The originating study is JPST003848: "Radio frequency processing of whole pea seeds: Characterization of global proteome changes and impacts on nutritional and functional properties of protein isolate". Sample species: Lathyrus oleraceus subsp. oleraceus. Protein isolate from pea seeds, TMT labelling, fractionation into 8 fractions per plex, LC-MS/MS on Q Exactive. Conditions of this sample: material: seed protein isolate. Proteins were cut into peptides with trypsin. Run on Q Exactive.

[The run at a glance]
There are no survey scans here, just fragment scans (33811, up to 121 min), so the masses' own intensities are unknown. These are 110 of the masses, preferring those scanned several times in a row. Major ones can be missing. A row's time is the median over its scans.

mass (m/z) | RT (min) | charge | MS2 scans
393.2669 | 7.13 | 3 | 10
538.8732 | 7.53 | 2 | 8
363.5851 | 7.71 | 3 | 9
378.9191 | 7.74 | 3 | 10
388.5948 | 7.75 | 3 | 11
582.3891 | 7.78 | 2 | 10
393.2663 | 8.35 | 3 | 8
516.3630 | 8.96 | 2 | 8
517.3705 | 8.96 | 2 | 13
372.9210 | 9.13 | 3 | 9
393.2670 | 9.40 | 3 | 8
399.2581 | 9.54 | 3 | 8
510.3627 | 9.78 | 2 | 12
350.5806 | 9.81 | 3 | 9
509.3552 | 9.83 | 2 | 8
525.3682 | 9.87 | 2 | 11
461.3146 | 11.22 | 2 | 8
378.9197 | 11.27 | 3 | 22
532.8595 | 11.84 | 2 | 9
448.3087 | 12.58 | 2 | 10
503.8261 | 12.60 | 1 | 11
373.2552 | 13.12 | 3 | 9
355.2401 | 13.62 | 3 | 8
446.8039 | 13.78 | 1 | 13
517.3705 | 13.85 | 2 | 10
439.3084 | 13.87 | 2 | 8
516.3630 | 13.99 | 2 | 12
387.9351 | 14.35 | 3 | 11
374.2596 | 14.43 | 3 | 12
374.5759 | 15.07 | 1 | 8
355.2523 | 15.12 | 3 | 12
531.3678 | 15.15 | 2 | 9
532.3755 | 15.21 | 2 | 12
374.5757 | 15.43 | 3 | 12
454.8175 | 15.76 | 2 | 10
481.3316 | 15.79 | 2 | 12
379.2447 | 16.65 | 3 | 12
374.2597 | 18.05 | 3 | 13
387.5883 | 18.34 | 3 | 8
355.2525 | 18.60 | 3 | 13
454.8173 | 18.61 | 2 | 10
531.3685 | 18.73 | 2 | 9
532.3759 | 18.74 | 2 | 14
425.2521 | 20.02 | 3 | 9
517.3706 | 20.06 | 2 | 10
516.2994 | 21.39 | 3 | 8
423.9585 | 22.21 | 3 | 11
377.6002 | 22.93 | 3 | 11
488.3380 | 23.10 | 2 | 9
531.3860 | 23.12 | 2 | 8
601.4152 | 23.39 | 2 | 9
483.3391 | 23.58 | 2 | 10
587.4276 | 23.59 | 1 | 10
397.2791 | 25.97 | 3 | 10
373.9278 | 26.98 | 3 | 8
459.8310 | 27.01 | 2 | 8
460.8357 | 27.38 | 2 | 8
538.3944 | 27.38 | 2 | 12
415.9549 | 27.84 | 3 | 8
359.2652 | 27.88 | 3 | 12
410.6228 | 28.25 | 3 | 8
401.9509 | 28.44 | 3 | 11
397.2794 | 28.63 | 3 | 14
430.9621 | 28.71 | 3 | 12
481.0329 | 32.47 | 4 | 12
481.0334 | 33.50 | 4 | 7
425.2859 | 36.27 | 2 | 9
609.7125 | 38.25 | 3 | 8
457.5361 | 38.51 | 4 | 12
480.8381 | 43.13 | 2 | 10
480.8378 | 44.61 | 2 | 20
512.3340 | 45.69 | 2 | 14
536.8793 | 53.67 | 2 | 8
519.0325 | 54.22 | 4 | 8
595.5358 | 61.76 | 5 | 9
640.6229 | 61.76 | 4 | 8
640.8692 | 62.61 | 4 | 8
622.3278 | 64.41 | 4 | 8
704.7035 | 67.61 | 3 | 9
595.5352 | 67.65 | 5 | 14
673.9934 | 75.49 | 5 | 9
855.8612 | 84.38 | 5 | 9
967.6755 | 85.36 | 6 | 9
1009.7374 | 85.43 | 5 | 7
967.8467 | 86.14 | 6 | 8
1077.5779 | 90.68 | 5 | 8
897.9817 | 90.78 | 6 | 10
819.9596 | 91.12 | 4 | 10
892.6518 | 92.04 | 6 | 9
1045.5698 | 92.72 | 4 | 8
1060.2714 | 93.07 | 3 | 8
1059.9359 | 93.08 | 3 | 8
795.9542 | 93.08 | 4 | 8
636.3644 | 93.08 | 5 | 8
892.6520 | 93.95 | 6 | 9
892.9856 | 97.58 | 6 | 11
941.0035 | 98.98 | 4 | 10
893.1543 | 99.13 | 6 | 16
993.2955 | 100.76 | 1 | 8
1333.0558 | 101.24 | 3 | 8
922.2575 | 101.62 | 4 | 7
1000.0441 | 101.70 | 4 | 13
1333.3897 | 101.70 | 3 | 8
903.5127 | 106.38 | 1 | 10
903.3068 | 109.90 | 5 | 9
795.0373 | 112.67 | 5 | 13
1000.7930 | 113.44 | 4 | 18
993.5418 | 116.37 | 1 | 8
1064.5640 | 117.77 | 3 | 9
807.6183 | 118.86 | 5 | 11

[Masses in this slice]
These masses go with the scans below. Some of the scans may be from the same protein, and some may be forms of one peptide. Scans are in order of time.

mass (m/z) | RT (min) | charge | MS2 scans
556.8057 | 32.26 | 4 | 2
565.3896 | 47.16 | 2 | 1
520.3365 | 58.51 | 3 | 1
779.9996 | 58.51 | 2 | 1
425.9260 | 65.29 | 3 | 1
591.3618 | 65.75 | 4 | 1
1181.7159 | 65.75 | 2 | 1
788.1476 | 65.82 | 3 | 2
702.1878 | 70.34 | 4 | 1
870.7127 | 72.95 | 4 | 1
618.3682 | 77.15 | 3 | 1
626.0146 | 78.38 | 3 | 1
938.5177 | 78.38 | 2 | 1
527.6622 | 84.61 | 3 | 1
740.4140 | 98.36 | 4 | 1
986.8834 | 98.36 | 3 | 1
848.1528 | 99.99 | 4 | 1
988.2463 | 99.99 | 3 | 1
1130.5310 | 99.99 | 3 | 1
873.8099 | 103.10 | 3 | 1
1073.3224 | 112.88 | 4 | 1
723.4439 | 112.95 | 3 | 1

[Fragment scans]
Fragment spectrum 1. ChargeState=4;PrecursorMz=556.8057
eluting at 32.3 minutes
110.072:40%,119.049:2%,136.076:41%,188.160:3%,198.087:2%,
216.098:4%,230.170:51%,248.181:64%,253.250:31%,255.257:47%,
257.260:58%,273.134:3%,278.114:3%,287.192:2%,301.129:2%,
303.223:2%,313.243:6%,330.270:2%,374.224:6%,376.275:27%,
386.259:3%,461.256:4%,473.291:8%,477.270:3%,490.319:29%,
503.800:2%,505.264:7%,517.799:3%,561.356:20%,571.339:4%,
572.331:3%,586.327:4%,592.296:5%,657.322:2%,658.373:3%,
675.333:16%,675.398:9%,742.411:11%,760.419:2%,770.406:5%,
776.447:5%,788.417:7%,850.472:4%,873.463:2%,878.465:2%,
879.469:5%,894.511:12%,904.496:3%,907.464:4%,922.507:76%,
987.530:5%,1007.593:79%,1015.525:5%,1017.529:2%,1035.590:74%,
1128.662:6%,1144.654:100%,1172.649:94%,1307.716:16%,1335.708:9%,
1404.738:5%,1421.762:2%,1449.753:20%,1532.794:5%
Assignment: unidentified

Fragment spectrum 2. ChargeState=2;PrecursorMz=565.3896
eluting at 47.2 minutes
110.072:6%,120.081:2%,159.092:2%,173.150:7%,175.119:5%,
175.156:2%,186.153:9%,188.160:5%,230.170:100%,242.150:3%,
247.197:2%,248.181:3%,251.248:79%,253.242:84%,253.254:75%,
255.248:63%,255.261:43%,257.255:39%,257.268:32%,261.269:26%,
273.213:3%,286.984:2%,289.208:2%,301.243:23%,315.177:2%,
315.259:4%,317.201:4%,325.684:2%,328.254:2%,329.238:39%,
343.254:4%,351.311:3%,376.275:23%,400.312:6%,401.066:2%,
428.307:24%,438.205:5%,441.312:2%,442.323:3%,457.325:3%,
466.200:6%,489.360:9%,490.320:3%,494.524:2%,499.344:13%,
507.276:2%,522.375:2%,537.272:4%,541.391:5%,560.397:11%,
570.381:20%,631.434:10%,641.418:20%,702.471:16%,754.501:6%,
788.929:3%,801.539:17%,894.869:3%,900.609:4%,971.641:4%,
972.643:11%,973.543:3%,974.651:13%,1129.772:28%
Assignment: (tmt)-VVAAALK(tmt)
How sure: 99%
Other possibilities: nothing close
From: Dihydrolipoamide acetyltransferase component of pyruvate dehydrogenase complex (KIW84_064782, A0A9D5ABJ0)
Peak labels: y1 at 376.275, y2 at 489.360, y3 at 560.397, y4 at 631.434, y5 at 702.471, y6 at 801.539, b1 at 329.238, b2 at 428.307, b3 at 499.344, b4 at 570.381, b5 at 641.418, b6 at 754.501, a1 at 301.243, a2 at 400.312, p at 1129.772, internal VAA at 242.150, cleaved tag at 230.170

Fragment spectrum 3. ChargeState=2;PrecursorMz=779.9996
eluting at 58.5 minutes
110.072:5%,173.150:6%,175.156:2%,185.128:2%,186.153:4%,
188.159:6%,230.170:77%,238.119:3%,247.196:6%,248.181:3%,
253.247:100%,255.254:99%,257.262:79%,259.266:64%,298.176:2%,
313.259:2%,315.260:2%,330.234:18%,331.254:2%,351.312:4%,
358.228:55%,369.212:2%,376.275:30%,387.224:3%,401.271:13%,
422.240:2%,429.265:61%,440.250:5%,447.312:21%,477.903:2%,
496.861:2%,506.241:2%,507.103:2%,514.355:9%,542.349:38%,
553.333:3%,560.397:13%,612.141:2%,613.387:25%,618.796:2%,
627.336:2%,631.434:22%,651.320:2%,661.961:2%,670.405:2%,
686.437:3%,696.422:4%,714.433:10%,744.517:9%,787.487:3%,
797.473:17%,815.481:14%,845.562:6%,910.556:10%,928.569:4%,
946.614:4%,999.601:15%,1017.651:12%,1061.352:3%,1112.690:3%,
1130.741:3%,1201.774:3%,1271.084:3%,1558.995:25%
Assignment: (tmt)-QAIATTIALAK(tmt)
How sure: 99%
Other possibilities: nothing close
From: Universal stress protein (KIW84_043098, A0A9D4XHF0)
Peak labels: y1 at 376.275, y2 at 447.312, y3 at 560.397, y4 at 631.434, y5 at 744.517, y6 at 845.562, y7 at 946.614, y8 at 1017.651, y9 at 1130.741, y10 at 1201.774, b1 at 358.228, b2 at 429.265, b3 at 542.349, b4 at 613.387, b5 at 714.433, b6 at 815.481, b7 at 928.569, b8 at 999.601, b9 at 1112.690, b5-H2O at 696.422, b6-H2O at 797.473, b7-H2O at 910.556, a1 at 330.234, a2 at 401.271, a3 at 514.355, a5 at 686.437, a6 at 787.487, p at 1558.995, internal AI at 185.128, internal IATT at 387.224, cleaved tag at 230.170

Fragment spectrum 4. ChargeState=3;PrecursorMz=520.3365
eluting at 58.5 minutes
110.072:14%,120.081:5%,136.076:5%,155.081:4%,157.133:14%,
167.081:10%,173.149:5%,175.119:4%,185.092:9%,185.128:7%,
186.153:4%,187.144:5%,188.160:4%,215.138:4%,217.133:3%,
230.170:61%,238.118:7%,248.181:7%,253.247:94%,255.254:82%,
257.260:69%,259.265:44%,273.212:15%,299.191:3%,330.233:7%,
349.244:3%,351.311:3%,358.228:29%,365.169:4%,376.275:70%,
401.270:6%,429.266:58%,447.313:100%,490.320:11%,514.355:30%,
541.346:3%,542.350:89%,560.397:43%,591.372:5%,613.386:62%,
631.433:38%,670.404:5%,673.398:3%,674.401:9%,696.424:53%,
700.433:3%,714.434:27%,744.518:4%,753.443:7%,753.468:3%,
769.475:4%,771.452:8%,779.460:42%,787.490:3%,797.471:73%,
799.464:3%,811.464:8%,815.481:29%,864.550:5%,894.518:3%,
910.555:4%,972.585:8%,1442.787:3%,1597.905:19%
The same neutral mass as scan 3, in a different charge state and at about the same time. The peaks in common include scan 3's b4, b5, b6, y1, y2, y3, y4 and y5.
Assignment: (tmt)-QAIATTIALAK(tmt)
How sure: 99%
Other possibilities: nothing close
From: Universal stress protein (KIW84_043098, A0A9D4XHF0)
Peak labels: y1 at 376.275, y2 at 447.313, y3 at 560.397, y4 at 631.433, y5 at 744.518, b1 at 358.228, b2 at 429.266, b3 at 542.350, b4 at 613.386, b5 at 714.434, b6 at 815.481, b5-H2O at 696.424, b6-H2O at 797.471, b7-H2O at 910.555, a1 at 330.233, a2 at 401.270, a3 at 514.355, a6 at 787.490, internal AI-CO at 157.133, internal AI at 185.128, internal TI-CO at 187.144, internal TI at 215.138, cleaved tag at 230.170

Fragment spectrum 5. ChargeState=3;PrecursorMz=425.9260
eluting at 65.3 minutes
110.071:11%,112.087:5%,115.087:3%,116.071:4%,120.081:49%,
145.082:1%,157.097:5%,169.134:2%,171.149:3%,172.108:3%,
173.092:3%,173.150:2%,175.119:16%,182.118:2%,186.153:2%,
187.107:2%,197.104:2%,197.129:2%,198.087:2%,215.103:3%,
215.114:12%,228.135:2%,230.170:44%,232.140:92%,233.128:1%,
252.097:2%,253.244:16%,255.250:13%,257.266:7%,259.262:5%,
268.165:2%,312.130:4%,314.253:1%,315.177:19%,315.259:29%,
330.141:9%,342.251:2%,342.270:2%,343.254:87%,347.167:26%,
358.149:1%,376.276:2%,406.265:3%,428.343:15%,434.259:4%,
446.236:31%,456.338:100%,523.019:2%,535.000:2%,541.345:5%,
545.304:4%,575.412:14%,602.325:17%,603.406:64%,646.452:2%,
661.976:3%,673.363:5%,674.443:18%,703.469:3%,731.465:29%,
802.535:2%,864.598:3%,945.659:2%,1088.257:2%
Assignment: (tmt)-LLFAGVVDGR
How sure: 50%
Other possibilities: (tmt)-LIFAGVVDGR (prob. 50%)
Leucine and isoleucine cannot be told apart here.
From: 5-methyltetrahydropteroyltriglutamate--homocysteine S-methyltransferase (KIW84_032937, A0A068LJH6)
Peak labels (best match): y1 at 175.119, y2 at 232.140, y3 at 347.167, y4 at 446.236, y5 at 545.304, y6 at 602.325, y7 at 673.363, b1 at 343.254, b2 at 456.338, b3 at 603.406, b4 at 674.443, b5 at 731.465, y2-NH3 at 215.114, y3-NH3 at 330.141, a1 at 315.259, a2 at 428.343, a3 at 575.412, a4 at 646.452, a5 at 703.469, internal GV at 157.097, internal VD-CO at 187.107, internal VD at 215.103, internal AGV at 228.135, imm. R-NH3 at 112.087, imm. F at 120.081, cleaved tag at 230.170

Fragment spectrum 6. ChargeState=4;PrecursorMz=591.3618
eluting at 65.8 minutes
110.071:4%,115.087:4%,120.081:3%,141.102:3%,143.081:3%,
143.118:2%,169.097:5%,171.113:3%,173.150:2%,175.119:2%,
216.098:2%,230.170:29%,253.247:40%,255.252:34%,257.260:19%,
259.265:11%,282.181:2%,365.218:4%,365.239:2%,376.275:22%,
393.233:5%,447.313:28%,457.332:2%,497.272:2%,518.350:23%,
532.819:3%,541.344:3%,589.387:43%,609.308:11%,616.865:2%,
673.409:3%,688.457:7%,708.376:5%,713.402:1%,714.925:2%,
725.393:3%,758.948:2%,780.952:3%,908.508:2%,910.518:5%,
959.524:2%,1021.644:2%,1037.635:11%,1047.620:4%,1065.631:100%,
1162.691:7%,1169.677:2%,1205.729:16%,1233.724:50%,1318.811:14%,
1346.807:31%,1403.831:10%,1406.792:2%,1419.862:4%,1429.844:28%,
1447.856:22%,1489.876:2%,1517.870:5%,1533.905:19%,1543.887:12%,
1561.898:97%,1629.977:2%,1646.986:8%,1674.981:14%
Assignment: (tmt)-YSEVK(tmt)PALTNLVAAAK(tmt)
How sure: 99%
Other possibilities: nothing close
From: 5-methyltetrahydropteroyltriglutamate--homocysteine S-methyltransferase (KIW84_032937, A0A068LJH6)
Peak labels: y1 at 376.275, y2 at 447.313, y3 at 518.350, y4 at 589.387, y5 at 688.457, b1 at 393.233, b3 at 609.308, b4 at 708.376, b5 at 1065.631, b6 at 1162.691, b7 at 1233.724, b8 at 1346.807, b9 at 1447.856, b10 at 1561.898, b11 at 1674.981, b5-H2O at 1047.620, b9-H2O at 1429.844, b10-H2O at 1543.887, a1 at 365.239, a5 at 1037.635, a7 at 1205.729, a8 at 1318.811, a9 at 1419.862, a10 at 1533.905, a11 at 1646.986, internal AA-CO at 115.087, internal PA-CO at 141.102, internal AA at 143.081, internal VA-CO at 143.118, internal PA at 169.097, internal VA at 171.113, internal TN at 216.098, internal PAL at 282.181, internal VK(tmt) at 457.332, internal PALTN at 497.272, internal SEVK(tmt) at 673.409, cleaved tag at 230.170

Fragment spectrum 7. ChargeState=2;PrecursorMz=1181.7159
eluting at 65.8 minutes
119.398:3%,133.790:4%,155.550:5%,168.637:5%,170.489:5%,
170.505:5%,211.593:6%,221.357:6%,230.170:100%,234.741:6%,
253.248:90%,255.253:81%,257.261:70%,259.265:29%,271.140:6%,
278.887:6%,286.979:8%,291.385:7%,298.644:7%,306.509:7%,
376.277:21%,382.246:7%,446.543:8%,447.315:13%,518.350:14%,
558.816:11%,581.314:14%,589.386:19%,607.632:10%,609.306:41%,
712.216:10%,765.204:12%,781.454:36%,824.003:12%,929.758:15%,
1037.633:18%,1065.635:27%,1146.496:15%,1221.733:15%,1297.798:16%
The same neutral mass as scan 6, in a different charge state and at about the same time. Shared peaks include scan 6's b3, b5, y1, y2, y3 and y4.
Assignment: (tmt)-YSEVK(tmt)PALTNLVAAAK(tmt)
How sure: 90%
Other possibilities: nothing close
From: 5-methyltetrahydropteroyltriglutamate--homocysteine S-methyltransferase (KIW84_032937, A0A068LJH6)
Peak labels: y1 at 376.277, y2 at 447.315, y3 at 518.350, y4 at 589.386, y11 at 1297.798, b3 at 609.306, b5 at 1065.635, b10++ at 781.454, a3 at 581.314, a5 at 1037.633, cleaved tag at 230.170

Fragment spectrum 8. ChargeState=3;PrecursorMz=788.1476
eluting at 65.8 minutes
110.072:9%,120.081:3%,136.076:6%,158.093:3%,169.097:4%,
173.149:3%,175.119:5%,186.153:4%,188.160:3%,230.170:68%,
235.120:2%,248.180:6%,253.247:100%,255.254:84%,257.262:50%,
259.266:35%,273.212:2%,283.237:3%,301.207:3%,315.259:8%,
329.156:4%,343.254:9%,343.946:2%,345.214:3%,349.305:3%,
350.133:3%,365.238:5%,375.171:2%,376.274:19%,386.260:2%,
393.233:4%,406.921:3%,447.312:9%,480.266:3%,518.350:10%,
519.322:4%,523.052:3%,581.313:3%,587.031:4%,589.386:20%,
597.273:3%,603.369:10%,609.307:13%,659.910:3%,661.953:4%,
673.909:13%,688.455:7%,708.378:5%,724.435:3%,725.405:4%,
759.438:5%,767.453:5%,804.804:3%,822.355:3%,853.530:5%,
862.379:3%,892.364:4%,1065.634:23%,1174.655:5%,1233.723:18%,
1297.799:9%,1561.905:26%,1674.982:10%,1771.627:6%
Same neutral mass as scan 6, at another charge and at about the same time. The peaks in common include that scan's b7, b10, b11, y1, y2, y3, y4 and y5.
Assignment: (tmt)-YSEVK(tmt)PALTNLVAAAK(tmt)
How sure: 99%
Other possibilities: nothing close
From: 5-methyltetrahydropteroyltriglutamate--homocysteine S-methyltransferase (KIW84_032937, A0A068LJH6)
Peak labels: y1 at 376.274, y2 at 447.312, y3 at 518.350, y4 at 589.386, y5 at 688.455, y11 at 1297.799, b1 at 393.233, b2 at 480.266, b3 at 609.307, b4 at 708.378, b5 at 1065.634, b7 at 1233.723, b8++ at 673.909, b9++ at 724.435, b10 at 1561.905, b11 at 1674.982, a1 at 365.238, a3 at 581.313, imm. Y at 136.076, cleaved tag at 230.170

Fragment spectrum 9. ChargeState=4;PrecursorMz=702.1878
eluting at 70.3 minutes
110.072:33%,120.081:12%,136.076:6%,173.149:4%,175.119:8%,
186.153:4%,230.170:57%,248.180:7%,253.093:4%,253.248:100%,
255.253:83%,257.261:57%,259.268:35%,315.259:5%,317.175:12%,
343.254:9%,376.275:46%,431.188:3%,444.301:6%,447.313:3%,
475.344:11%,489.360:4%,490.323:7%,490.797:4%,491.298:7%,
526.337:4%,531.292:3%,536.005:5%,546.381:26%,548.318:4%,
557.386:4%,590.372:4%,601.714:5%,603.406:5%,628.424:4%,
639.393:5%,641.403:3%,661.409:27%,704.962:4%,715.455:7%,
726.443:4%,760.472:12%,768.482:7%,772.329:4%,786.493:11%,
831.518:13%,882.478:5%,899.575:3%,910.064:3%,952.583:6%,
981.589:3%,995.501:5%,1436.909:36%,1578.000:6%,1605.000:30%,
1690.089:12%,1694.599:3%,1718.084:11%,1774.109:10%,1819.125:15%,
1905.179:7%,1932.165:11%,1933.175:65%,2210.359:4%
Assignment: (tmt)-K(tmt)YTEVK(tmt)PALTNLVDAVK(tmt)
How sure: 99%
Other possibilities: nothing close
From: a variant or close relative of 5-methyltetrahydropteroyltriglutamate--homocysteine S-methyltransferase (KIW84_032937, A0A068LJH6)
Peak labels: y1 at 376.275, y2 at 475.344, y3 at 546.381, y4 at 661.409, y5 at 760.472, b4++ at 490.797, b6 at 1436.909, b8 at 1605.000, b9 at 1718.084, b10 at 1819.125, b10++ at 910.064, b11 at 1933.175, a9 at 1690.089, a11 at 1905.179, imm. Y at 136.076, cleaved tag at 230.170

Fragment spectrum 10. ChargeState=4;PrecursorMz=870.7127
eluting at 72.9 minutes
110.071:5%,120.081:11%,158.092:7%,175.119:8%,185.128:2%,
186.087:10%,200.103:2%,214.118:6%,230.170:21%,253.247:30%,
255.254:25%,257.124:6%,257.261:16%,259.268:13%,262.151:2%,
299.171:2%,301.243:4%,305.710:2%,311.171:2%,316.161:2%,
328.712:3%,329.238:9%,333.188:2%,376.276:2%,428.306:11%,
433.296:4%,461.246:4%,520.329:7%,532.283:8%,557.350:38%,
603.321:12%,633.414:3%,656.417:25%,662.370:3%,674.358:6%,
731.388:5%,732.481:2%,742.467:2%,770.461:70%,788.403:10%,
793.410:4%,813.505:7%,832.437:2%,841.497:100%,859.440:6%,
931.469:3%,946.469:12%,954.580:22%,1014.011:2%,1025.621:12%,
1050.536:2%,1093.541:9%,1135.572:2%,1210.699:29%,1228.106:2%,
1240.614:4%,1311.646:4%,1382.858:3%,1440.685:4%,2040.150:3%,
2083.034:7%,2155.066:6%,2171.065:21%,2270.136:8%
Assignment: (tmt)-VVEVNALANAVSGNK(tmt)DEAFFSANAAAQASR
How sure: 99%
Other possibilities: nothing close
From: a variant or close relative of 5-methyltetrahydropteroyltriglutamate--homocysteine S-methyltransferase (KIW84_032937, A0A068LJH6)
Peak labels: y1 at 175.119, y2 at 262.151, y3 at 333.188, y4 at 461.246, y5 at 532.283, y6 at 603.321, y7 at 674.358, y8 at 788.403, y9 at 859.440, y10 at 946.469, y11 at 1093.541, y12 at 1240.614, y13 at 1311.646, y14 at 1440.685, y17++ at 1014.011, y19 at 2171.065, y20 at 2270.136, y20++ at 1135.572, y22++ at 1228.106, b1 at 329.238, b2 at 428.306, b3 at 557.350, b4 at 656.417, b5 at 770.461, b6 at 841.497, b7 at 954.580, b8 at 1025.621, b10 at 1210.699, b16 at 2040.150, y1-NH3 at 158.092, y3-NH3 at 316.161, a1 at 301.243, a5 at 742.467, a6 at 813.505, internal AL at 185.128, internal NA at 186.087, internal AQ at 200.103, internal VN at 214.118, internal ANA at 257.124, internal NAL at 299.171, imm. F at 120.081, cleaved tag at 230.170

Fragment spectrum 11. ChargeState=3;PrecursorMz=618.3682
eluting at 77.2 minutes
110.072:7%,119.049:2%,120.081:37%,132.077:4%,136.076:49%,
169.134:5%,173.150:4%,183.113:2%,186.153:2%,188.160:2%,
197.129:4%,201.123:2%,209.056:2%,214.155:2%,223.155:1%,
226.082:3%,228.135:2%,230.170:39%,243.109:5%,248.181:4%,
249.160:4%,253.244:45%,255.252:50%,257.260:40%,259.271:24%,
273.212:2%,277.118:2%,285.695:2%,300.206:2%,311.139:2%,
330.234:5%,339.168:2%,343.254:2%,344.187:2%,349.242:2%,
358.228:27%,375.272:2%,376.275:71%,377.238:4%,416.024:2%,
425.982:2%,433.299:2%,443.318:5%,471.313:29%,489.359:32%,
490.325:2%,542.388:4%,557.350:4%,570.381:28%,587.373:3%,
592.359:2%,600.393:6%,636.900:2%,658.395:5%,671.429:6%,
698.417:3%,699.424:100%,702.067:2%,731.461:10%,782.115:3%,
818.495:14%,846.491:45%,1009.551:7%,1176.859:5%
Assignment: (tmt)-QLVEFYLNQIK(tmt)
How sure: 99%
Other possibilities: nothing close
From: Amidase domain-containing protein (KIW84_071938, A0A9D4VKD1)
Peak labels: y1 at 376.275, y2 at 489.359, y4 at 731.461, b1 at 358.228, b2 at 471.313, b3 at 570.381, b4 at 699.424, b5 at 846.491, b6 at 1009.551, y3-NH3 at 600.393, a1 at 330.234, a2 at 443.318, a3 at 542.388, a4 at 671.429, a5 at 818.495, internal LN at 228.135, internal NQ at 243.109, internal EF at 277.118, internal FY at 311.139, imm. F at 120.081, imm. Y at 136.076, cleaved tag at 230.170

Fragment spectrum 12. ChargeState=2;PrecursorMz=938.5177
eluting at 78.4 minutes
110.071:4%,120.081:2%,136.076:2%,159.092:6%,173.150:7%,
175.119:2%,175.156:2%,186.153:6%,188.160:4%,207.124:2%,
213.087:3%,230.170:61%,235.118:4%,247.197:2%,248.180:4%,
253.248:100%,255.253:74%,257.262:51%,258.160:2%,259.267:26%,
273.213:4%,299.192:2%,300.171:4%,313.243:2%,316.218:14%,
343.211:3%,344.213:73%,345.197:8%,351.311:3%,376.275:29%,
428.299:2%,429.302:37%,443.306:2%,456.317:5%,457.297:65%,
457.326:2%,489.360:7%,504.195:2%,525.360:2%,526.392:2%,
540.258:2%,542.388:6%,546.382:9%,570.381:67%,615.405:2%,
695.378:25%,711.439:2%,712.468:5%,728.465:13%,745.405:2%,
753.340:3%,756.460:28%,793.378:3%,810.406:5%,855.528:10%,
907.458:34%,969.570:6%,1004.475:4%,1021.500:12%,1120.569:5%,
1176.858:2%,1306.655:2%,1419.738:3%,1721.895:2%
Assignment: [+229.1629]-NILWVNPDC[+45.9877]GLK[+229.1629]
How sure: 90%
Other possibilities: nothing close
From: 5-methyltetrahydropteroyltriglutamate--homocysteine S-methyltransferase (KIW84_032937, A0A068LJH6)
Peak labels: y1 at 376.275, y2 at 489.360, y3 at 546.382, y4 at 695.378, y5 at 810.406, y6 at 907.458, y7 at 1021.500, y8 at 1120.569, y9 at 1306.655, y10 at 1419.738, b1 at 344.213, b2 at 457.297, b3 at 570.381, b4 at 756.460, b5 at 855.528, b6 at 969.570, y5-NH3 at 793.378, y7-NH3 at 1004.475, a1 at 316.218, a2 at 429.302, a3 at 542.388, a4 at 728.465, internal PD at 213.087, internal LW at 300.171, imm. W at 159.092, cleaved tag at 230.170

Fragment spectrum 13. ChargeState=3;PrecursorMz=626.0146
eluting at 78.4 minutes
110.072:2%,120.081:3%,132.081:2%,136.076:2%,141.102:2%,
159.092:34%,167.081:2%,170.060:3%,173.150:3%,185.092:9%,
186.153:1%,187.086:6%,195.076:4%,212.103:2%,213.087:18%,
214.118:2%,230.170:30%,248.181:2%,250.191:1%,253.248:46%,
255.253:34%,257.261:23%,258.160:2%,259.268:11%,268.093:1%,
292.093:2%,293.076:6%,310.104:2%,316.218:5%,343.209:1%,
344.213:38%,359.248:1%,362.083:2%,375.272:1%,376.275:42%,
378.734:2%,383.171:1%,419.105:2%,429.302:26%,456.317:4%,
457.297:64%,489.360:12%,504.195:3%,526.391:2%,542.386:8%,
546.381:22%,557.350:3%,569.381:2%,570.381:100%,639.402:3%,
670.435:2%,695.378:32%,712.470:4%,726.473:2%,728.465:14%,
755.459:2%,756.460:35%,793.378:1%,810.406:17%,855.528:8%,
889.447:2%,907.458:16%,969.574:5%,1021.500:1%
Same neutral mass as scan 12, in a different charge state and at about the same time. Shared peaks include that scan's b6, y1, y2, y3, y4, y5, y6 and y7.
Assignment: [+229.1629]-NILWVNPDC[+45.9877]GLK[+229.1629]
How sure: 90%
Other possibilities: nothing close
From: 5-methyltetrahydropteroyltriglutamate--homocysteine S-methyltransferase (KIW84_032937, A0A068LJH6)
Peak labels: y1 at 376.275, y2 at 489.360, y3 at 546.381, y4 at 695.378, y5 at 810.406, y6 at 907.458, y7 at 1021.500, b1 at 344.213, b2 at 457.297, b3 at 570.381, b4 at 756.460, b5 at 855.528, b6 at 969.574, y1-NH3 at 359.248, y5-NH3 at 793.378, y6-H2O at 889.447, a1 at 316.218, a2 at 429.302, a3 at 542.386, a4 at 728.465, internal PD-CO at 185.092, internal NP at 212.103, internal PD at 213.087, internal VN at 214.118, internal PDC[+45.9877] at 362.083, internal PDC[+45.9877]G at 419.105, imm. W at 159.092, cleaved tag at 230.170

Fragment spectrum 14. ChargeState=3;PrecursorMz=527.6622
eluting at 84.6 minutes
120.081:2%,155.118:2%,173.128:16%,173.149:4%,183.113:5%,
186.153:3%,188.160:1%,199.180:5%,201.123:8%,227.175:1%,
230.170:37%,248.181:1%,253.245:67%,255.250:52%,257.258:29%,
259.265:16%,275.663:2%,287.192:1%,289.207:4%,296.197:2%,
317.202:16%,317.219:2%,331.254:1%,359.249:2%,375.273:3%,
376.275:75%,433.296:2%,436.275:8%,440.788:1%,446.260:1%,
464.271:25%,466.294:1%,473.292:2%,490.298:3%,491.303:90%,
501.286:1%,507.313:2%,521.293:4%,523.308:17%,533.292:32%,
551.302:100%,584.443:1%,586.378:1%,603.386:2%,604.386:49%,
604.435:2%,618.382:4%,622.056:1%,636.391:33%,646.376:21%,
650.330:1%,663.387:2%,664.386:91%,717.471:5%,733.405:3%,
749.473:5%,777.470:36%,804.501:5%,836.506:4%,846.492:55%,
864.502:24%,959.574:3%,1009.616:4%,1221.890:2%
Assignment: (tmt)-SFSLLSLIDK(tmt)
How sure: 99%
Other possibilities: nothing close
From: a variant or close relative of 5-methyltetrahydropteroyltriglutamate--homocysteine S-methyltransferase (KIW84_032937, A0A068LJH6)
Peak labels: y1 at 376.275, y2 at 491.303, y3 at 604.386, y4 at 717.471, y5 at 804.501, b1 at 317.202, b2 at 464.271, b3 at 551.302, b4 at 664.386, b5 at 777.470, b6 at 864.502, y1-NH3 at 359.249, y2-H2O at 473.292, y3-H2O at 586.378, b2-H2O at 446.260, b3-H2O at 533.292, b4-H2O at 646.376, b6-H2O at 846.492, b7-H2O at 959.574, a1 at 289.207, a2 at 436.275, a3 at 523.308, a4 at 636.391, a5 at 749.473, a6 at 836.506, internal SL-CO at 173.128, internal SL-H2O at 183.113, internal LL-CO at 199.180, internal SL at 201.123, internal LL at 227.175, imm. F at 120.081, cleaved tag at 230.170

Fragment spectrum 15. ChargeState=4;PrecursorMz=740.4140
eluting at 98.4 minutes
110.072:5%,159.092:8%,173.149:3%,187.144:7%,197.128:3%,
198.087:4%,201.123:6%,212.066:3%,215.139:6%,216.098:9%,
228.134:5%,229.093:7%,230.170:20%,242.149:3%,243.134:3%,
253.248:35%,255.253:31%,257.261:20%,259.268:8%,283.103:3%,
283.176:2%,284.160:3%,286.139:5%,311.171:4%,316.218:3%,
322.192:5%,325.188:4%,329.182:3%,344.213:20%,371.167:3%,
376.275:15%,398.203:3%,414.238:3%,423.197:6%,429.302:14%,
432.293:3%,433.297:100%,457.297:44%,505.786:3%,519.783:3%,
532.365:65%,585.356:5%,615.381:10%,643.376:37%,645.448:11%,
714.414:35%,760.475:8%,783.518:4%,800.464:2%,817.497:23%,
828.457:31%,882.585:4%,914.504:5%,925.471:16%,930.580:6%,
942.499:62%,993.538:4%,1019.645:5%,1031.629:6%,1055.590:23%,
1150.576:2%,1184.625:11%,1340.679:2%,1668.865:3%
Assignment: (tmt)-NIWANNLESSLNTLQTLGDIVGK(tmt)
How sure: 99%
Other possibilities: nothing close
From: a variant or close relative of 5-methyltetrahydropteroyltriglutamate--homocysteine S-methyltransferase (KIW84_032937, A0A068LJH6)
Peak labels: y1 at 376.275, y2 at 433.297, y3 at 532.365, y4 at 645.448, y5 at 760.475, y6 at 817.497, y7 at 930.580, y8 at 1031.629, b1 at 344.213, b2 at 457.297, b3 at 643.376, b4 at 714.414, b5 at 828.457, b6 at 942.499, b7 at 1055.590, b8 at 1184.625, y6-NH3 at 800.464, b6-NH3 at 925.471, b10-H2O at 1340.679, b13-H2O at 1668.865, a1 at 316.218, a2 at 429.302, a3 at 615.381, a6 at 914.504, internal TL-CO at 187.144, internal TL-H2O at 197.128, internal NT-H2O at 198.087, internal SL at 201.123, internal TL at 215.139, internal NT at 216.098, internal NL at 228.134, internal NN at 229.093, internal LQ at 242.149, internal LE at 243.134, internal LGD at 286.139, internal LNT-H2O at 311.171, internal LNT at 329.182, imm. W at 159.092, cleaved tag at 230.170

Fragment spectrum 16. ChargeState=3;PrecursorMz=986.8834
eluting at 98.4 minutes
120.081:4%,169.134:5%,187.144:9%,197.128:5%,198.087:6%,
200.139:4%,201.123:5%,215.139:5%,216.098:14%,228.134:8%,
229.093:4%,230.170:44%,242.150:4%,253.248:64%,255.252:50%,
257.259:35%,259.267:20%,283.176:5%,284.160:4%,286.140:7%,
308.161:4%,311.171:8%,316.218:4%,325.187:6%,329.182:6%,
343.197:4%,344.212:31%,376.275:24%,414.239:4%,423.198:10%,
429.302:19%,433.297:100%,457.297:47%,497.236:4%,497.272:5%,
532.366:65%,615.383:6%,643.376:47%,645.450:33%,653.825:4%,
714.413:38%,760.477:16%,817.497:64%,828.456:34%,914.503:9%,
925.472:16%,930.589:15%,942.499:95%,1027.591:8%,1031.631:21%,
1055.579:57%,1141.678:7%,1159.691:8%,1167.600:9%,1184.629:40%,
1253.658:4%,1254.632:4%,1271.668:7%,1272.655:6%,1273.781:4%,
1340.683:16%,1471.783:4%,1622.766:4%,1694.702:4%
The same neutral mass as scan 15, at another charge and at about the same time. Shared peaks include scan 15's y1, y2, y3, y4, y5, y6, y7 and y8.
Assignment: (tmt)-NIWANNLESSLNTLQTLGDIVGK(tmt)
How sure: 99%
Other possibilities: nothing close
From: a variant or close relative of 5-methyltetrahydropteroyltriglutamate--homocysteine S-methyltransferase (KIW84_032937, A0A068LJH6)
Peak labels: y1 at 376.275, y2 at 433.297, y3 at 532.366, y4 at 645.450, y5 at 760.477, y6 at 817.497, y7 at 930.589, y8 at 1031.631, y9 at 1159.691, b1 at 344.212, b2 at 457.297, b3 at 643.376, b4 at 714.413, b5 at 828.456, b6 at 942.499, b7 at 1055.579, b8 at 1184.629, b9 at 1271.668, b11 at 1471.783, y9-H2O at 1141.678, b6-NH3 at 925.472, b8-NH3 at 1167.600, b9-H2O at 1253.658, b9-NH3 at 1254.632, b10-H2O at 1340.683, a1 at 316.218, a2 at 429.302, a3 at 615.383, a6 at 914.503, a7 at 1027.591, internal TL-CO at 187.144, internal TL-H2O at 197.128, internal NT-H2O at 198.087, internal NL-CO at 200.139, internal SL at 201.123, internal TL at 215.139, internal NT at 216.098, internal NL at 228.134, internal NN at 229.093, internal LQ at 242.150, internal LGD at 286.140, internal LNT-H2O at 311.171, internal TLQ-H2O at 325.187, internal LNT at 329.182, internal TLQ at 343.197, cleaved tag at 230.170

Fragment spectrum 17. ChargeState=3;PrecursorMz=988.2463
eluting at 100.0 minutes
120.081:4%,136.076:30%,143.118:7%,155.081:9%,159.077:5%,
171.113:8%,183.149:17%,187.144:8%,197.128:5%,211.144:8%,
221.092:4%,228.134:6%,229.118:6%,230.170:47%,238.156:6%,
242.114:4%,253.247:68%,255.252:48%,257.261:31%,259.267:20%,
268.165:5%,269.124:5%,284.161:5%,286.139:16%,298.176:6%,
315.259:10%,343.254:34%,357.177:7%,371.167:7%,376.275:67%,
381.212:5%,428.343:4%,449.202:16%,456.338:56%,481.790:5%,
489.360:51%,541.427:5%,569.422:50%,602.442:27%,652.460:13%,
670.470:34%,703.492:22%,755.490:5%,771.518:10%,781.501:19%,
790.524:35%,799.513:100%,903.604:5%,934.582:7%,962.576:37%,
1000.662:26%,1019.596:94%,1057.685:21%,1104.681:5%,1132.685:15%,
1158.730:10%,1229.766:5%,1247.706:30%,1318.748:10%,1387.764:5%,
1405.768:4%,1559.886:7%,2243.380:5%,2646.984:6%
Assignment: (tmt)-LLITEYGLDASTLNATGPLSTLLK(tmt)
How sure: 99%
Other possibilities: nothing close
From: Dihydrolipoamide acetyltransferase component of pyruvate dehydrogenase complex (KIW84_064782, A0A9D5ABJ0)
Peak labels: y1 at 376.275, y2 at 489.360, y3 at 602.442, y4 at 703.492, y5 at 790.524, y6 at 903.604, y7 at 1000.662, y8 at 1057.685, y9 at 1158.730, y10 at 1229.766, b1 at 343.254, b2 at 456.338, b3 at 569.422, b4 at 670.470, b5 at 799.513, b6 at 962.576, b7 at 1019.596, b8 at 1132.685, b9 at 1247.706, b10 at 1318.748, b11 at 1405.768, b4-H2O at 652.460, b5-H2O at 781.501, b11-H2O at 1387.764, a1 at 315.259, a2 at 428.343, a3 at 541.427, a5 at 771.518, a6 at 934.582, a8 at 1104.681, internal GL-CO at 143.118, internal GP at 155.081, internal AS at 159.077, internal GL at 171.113, internal PL-CO at 183.149, internal PL at 211.144, internal YG at 221.092, internal LN at 228.134, internal LD at 229.118, internal GPL at 268.165, internal GLD at 286.139, internal PLS at 298.176, internal GLDA at 357.177, internal YGLD at 449.202, imm. Y at 136.076, cleaved tag at 230.170

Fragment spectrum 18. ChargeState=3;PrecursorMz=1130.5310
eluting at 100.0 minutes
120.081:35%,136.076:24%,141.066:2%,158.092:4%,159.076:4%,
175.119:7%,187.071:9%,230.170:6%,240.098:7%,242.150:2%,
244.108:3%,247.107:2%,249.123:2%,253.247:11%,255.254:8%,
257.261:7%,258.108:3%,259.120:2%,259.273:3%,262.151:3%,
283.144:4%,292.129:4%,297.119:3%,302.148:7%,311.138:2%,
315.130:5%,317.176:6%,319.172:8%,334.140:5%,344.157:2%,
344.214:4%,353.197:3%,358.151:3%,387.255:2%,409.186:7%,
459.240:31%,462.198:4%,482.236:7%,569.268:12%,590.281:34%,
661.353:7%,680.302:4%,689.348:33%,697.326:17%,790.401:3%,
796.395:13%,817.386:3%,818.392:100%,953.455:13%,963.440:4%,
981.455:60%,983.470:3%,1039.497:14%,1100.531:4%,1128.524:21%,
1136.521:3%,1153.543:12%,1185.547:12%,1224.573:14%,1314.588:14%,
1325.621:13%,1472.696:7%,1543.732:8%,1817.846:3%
Assignment: (tmt)-NDMVEYFGEQLSGFAFTANGWVQSYGSR
How sure: 99%
Other possibilities: nothing close
From: 5-methyltetrahydropteroyltriglutamate--homocysteine S-methyltransferase (KIW84_032937, A0A068LJH6)
Peak labels: y1 at 175.119, y2 at 262.151, y3 at 319.172, y4 at 482.236, y5 at 569.268, y6 at 697.326, y7 at 796.395, y9 at 1039.497, y10 at 1153.543, y11 at 1224.573, y12 at 1325.621, y13 at 1472.696, y14 at 1543.732, b1 at 344.214, b2 at 459.240, b3 at 590.281, b4 at 689.348, b5 at 818.392, b6 at 981.455, b7 at 1128.524, b8 at 1185.547, b9 at 1314.588, y1-NH3 at 158.092, y3-NH3 at 302.148, y6-NH3 at 680.302, y10-NH3 at 1136.521, b6-H2O at 963.440, a4 at 661.353, a5 at 790.401, a6 at 953.455, a7 at 1100.531, internal GE-CO at 159.076, internal GE at 187.071, internal EQ-H2O at 240.098, internal QL at 242.150, internal GW at 244.108, internal FT at 249.123, internal EQ at 258.108, internal YF-CO at 283.144, internal SGF at 292.129, internal GEQ-H2O at 297.119, internal YF at 311.138, internal GEQ at 315.130, internal FGE at 334.140, internal TANG at 344.157, internal NGW at 358.151, internal FGEQ at 462.198, imm. F at 120.081, imm. Y at 136.076, cleaved tag at 230.170

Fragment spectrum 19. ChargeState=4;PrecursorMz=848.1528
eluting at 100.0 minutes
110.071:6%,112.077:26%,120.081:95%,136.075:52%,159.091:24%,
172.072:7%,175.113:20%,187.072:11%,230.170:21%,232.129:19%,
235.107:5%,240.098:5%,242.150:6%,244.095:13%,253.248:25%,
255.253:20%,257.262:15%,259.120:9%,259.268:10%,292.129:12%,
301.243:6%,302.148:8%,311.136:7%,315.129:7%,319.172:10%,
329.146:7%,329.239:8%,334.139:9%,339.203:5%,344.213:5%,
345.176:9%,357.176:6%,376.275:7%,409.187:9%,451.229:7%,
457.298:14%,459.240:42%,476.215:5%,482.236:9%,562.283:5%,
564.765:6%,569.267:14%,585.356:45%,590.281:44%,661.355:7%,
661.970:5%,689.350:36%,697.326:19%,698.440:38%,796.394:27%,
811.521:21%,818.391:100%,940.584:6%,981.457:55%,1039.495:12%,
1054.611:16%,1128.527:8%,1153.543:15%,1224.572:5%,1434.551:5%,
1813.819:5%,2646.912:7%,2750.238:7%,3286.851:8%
The same neutral mass as scan 18, in a different charge state and at about the same time. The peaks in common include scan 18's y3, y4, y5, y6, y7, y9, y10 and y11.
Assignment: (tmt)-NDMVEYFGEQLSGFAFTANGWVQSYGSR
How sure: 99%
Other possibilities: nothing close
From: 5-methyltetrahydropteroyltriglutamate--homocysteine S-methyltransferase (KIW84_032937, A0A068LJH6)
Peak labels: y3 at 319.172, y4 at 482.236, y5 at 569.267, y6 at 697.326, y7 at 796.394, y9 at 1039.495, y10 at 1153.543, y11 at 1224.572, b1 at 344.213, b2 at 459.240, b3 at 590.281, b4 at 689.350, b5 at 818.391, b6 at 981.457, b7 at 1128.527, y3-NH3 at 302.148, a3 at 562.283, a4 at 661.355, internal NG at 172.072, internal GE at 187.072, internal QL at 242.150, internal SGF at 292.129, internal YF at 311.136, internal GEQ at 315.129, internal FGE at 334.139, imm. F at 120.081, imm. Y at 136.075, imm. W at 159.091, cleaved tag at 230.170

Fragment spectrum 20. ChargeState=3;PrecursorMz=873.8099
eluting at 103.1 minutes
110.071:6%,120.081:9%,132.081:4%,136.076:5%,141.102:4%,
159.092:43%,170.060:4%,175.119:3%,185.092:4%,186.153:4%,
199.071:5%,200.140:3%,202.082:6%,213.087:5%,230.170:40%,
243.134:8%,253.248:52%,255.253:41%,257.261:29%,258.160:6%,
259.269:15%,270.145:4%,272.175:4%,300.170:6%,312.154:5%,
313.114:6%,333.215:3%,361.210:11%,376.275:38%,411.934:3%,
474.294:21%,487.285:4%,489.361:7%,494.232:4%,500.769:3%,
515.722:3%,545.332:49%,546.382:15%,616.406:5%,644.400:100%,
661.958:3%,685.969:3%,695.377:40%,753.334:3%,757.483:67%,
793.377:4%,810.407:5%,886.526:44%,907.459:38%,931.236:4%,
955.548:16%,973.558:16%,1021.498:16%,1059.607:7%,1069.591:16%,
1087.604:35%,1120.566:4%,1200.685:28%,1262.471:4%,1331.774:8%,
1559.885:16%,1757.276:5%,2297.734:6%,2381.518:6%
Relative to scan 13, this peptide measures about 743.39 Da heavier. The peaks in common include scan 13's y1, y2, y3, y4, y5, y6 and y7. Moved by the same mass: scan 13's b1 to 1087.604 (b8 here), b2 to 1200.685 (b9 here).
Assignment: [+229.1629]-MLAVLESNILWVNPDC[+45.9877]GLK[+229.1629]
How sure: 90%
Other possibilities: nothing close
From: a variant or close relative of 5-methyltetrahydropteroyltriglutamate--homocysteine S-methyltransferase (KIW84_032937, A0A068LJH6)
Peak labels: y1 at 376.275, y2 at 489.361, y3 at 546.382, y4 at 695.377, y5 at 810.407, y6 at 907.459, y7 at 1021.498, y8 at 1120.566, b1 at 361.210, b2 at 474.294, b3 at 545.332, b4 at 644.400, b5 at 757.483, b6 at 886.526, b7 at 973.558, b8 at 1087.604, b9 at 1200.685, y5-NH3 at 793.377, b7-H2O at 955.548, b8-H2O at 1069.591, a1 at 333.215, a4 at 616.406, a8 at 1059.607, internal PD-CO at 185.092, internal SN at 202.082, internal PD at 213.087, internal LE at 243.134, internal LW-CO at 272.175, internal LW at 300.170, imm. W at 159.092, cleaved tag at 230.170

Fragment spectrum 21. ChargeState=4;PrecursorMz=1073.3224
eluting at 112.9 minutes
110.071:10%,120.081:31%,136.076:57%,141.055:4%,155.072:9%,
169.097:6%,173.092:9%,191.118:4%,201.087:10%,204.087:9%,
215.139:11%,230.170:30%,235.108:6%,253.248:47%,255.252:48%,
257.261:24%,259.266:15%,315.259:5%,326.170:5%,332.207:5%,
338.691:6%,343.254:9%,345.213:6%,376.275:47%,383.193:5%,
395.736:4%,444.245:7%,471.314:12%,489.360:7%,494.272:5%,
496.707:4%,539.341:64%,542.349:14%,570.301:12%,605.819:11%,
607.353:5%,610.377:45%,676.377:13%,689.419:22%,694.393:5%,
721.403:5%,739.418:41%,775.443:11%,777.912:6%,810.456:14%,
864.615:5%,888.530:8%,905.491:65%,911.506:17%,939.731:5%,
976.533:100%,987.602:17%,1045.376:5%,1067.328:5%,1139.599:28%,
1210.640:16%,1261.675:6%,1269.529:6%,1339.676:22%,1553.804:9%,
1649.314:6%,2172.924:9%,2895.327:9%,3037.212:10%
Assignment: (tmt)-LQAFTDAYAELTPALSGLHVLVETYFADLTAEAYK(tmt)
How sure: 98%
Other possibilities: nothing close
From: a variant or close relative of 5-methyltetrahydropteroyltriglutamate--homocysteine S-methyltransferase (KIW84_032937, A0A068LJH6)
Peak labels: y1 at 376.275, y2 at 539.341, y3 at 610.377, y4 at 739.418, y5 at 810.456, y6 at 911.506, b1 at 343.254, b2 at 471.314, b3 at 542.349, b4 at 689.419, b6 at 905.491, b7 at 976.533, b8 at 1139.599, b9 at 1210.640, b10 at 1339.676, b12 at 1553.804, y4-H2O at 721.403, a1 at 315.259, internal PA at 169.097, internal TA at 173.092, internal AE at 201.087, internal LT at 215.139, internal AY at 235.108, imm. H at 110.071, imm. F at 120.081, imm. Y at 136.076, cleaved tag at 230.170

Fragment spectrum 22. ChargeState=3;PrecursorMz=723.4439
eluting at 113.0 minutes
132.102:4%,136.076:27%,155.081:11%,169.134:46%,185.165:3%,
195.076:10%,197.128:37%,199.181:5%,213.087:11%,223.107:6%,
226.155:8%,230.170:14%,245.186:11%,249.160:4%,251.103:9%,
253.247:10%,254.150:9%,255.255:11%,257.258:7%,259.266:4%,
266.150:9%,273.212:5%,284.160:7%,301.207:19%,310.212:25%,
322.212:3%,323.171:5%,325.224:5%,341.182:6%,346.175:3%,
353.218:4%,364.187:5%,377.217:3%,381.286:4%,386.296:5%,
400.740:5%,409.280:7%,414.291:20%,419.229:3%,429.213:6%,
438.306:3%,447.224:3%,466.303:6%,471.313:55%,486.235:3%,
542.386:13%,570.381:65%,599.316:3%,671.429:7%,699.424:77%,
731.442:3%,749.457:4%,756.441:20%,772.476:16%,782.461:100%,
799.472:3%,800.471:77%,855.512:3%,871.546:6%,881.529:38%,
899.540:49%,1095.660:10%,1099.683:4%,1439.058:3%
Assignment: (tmt)-ALGVETVPVLVGPVSYLLL
How sure: 99%
Other possibilities: nothing close
From: 5-methyltetrahydropteroyltriglutamate--homocysteine S-methyltransferase (KIW84_032937, A0A068LJH6)
Peak labels: y1 at 132.102, y2 at 245.186, b1 at 301.207, b2 at 414.291, b3 at 471.313, b4 at 570.381, b5 at 699.424, b6 at 800.471, b7 at 899.540, b9 at 1095.660, b6-H2O at 782.461, b7-H2O at 881.529, a1 at 273.212, a2 at 386.296, a4 at 542.386, a5 at 671.429, a6 at 772.476, a7 at 871.546, internal GP at 155.081, internal VP-CO at 169.134, internal VP at 197.128, internal SY-CO at 223.107, internal SY at 251.103, internal VGP at 254.150, internal PVS-H2O at 266.150, internal PVS at 284.160, internal PVL at 310.212, internal GPVS at 341.182, internal SYL-H2O at 346.175, internal VGPV at 353.218, internal SYL at 364.187, internal VPVL at 409.280, internal PVSY at 447.224, internal PVLVG at 466.303, imm. Y at 136.076, cleaved tag at 230.170

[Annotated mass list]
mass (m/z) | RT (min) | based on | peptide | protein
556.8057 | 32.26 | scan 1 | unassigned | -
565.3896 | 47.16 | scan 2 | (tmt)-VVAAALK(tmt) | Dihydrolipoamide acetyltransferase component of pyruvate dehydrogenase complex (A0A9D5ABJ0)
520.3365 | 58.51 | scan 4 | (tmt)-QAIATTIALAK(tmt) | Universal stress protein (A0A9D4XHF0)
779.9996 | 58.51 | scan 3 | (tmt)-QAIATTIALAK(tmt) | Universal stress protein (A0A9D4XHF0)
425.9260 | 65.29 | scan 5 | (tmt)-LLFAGVVDGR (I or L uncertain) | 5-methyltetrahydropteroyltriglutamate--homocysteine S-methyltransferase (A0A068LJH6)
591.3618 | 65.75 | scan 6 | (tmt)-YSEVK(tmt)PALTNLVAAAK(tmt) | 5-methyltetrahydropteroyltriglutamate--homocysteine S-methyltransferase (A0A068LJH6)
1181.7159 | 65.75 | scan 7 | (tmt)-YSEVK(tmt)PALTNLVAAAK(tmt) | 5-methyltetrahydropteroyltriglutamate--homocysteine S-methyltransferase (A0A068LJH6)
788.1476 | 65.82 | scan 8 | (tmt)-YSEVK(tmt)PALTNLVAAAK(tmt) | 5-methyltetrahydropteroyltriglutamate--homocysteine S-methyltransferase (A0A068LJH6)
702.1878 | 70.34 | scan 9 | (tmt)-K(tmt)YTEVK(tmt)PALTNLVDAVK(tmt) | a variant or close relative of 5-methyltetrahydropteroyltriglutamate--homocysteine S-methyltransferase (A0A068LJH6)
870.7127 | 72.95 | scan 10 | (tmt)-VVEVNALANAVSGNK(tmt)DEAFFSANAAAQASR | a variant or close relative of 5-methyltetrahydropteroyltriglutamate--homocysteine S-methyltransferase (A0A068LJH6)
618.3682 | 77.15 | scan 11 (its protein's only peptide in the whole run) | (tmt)-QLVEFYLNQIK(tmt) | Amidase domain-containing protein (A0A9D4VKD1) (rests on one peptide)
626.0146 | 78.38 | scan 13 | [+229.1629]-NILWVNPDC[+45.9877]GLK[+229.1629] | 5-methyltetrahydropteroyltriglutamate--homocysteine S-methyltransferase (A0A068LJH6)
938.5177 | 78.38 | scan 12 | [+229.1629]-NILWVNPDC[+45.9877]GLK[+229.1629] | 5-methyltetrahydropteroyltriglutamate--homocysteine S-methyltransferase (A0A068LJH6)
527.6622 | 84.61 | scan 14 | (tmt)-SFSLLSLIDK(tmt) | a variant or close relative of 5-methyltetrahydropteroyltriglutamate--homocysteine S-methyltransferase (A0A068LJH6)
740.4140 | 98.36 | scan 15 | (tmt)-NIWANNLESSLNTLQTLGDIVGK(tmt) | a variant or close relative of 5-methyltetrahydropteroyltriglutamate--homocysteine S-methyltransferase (A0A068LJH6)
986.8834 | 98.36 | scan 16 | (tmt)-NIWANNLESSLNTLQTLGDIVGK(tmt) | a variant or close relative of 5-methyltetrahydropteroyltriglutamate--homocysteine S-methyltransferase (A0A068LJH6)
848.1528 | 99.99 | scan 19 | (tmt)-NDMVEYFGEQLSGFAFTANGWVQSYGSR | 5-methyltetrahydropteroyltriglutamate--homocysteine S-methyltransferase (A0A068LJH6)
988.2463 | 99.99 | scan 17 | (tmt)-LLITEYGLDASTLNATGPLSTLLK(tmt) | Dihydrolipoamide acetyltransferase component of pyruvate dehydrogenase complex (A0A9D5ABJ0)
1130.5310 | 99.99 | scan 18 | (tmt)-NDMVEYFGEQLSGFAFTANGWVQSYGSR | 5-methyltetrahydropteroyltriglutamate--homocysteine S-methyltransferase (A0A068LJH6)
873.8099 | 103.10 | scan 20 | [+229.1629]-MLAVLESNILWVNPDC[+45.9877]GLK[+229.1629] | a variant or close relative of 5-methyltetrahydropteroyltriglutamate--homocysteine S-methyltransferase (A0A068LJH6)
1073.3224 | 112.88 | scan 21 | (tmt)-LQAFTDAYAELTPALSGLHVLVETYFADLTAEAYK(tmt) | a variant or close relative of 5-methyltetrahydropteroyltriglutamate--homocysteine S-methyltransferase (A0A068LJH6)
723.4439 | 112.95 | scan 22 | (tmt)-ALGVETVPVLVGPVSYLLL | 5-methyltetrahydropteroyltriglutamate--homocysteine S-methyltransferase (A0A068LJH6)

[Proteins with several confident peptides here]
- Scans 2 and 17: 2 peptides of Dihydrolipoamide acetyltransferase component of pyruvate dehydrogenase complex (KIW84_064782, A0A9D5ABJ0). These scans cover residues 624-647 and 755-761 of its 924 residues.
- Scans 5, 6, 7, 8, 9, 10, 12, 13, 14, 15, 16, 18, 19, 20, 21 and 22: 11 peptides of 5-methyltetrahydropteroyltriglutamate--homocysteine S-methyltransferase (KIW84_032937, A0A068LJH6) or of its close relatives.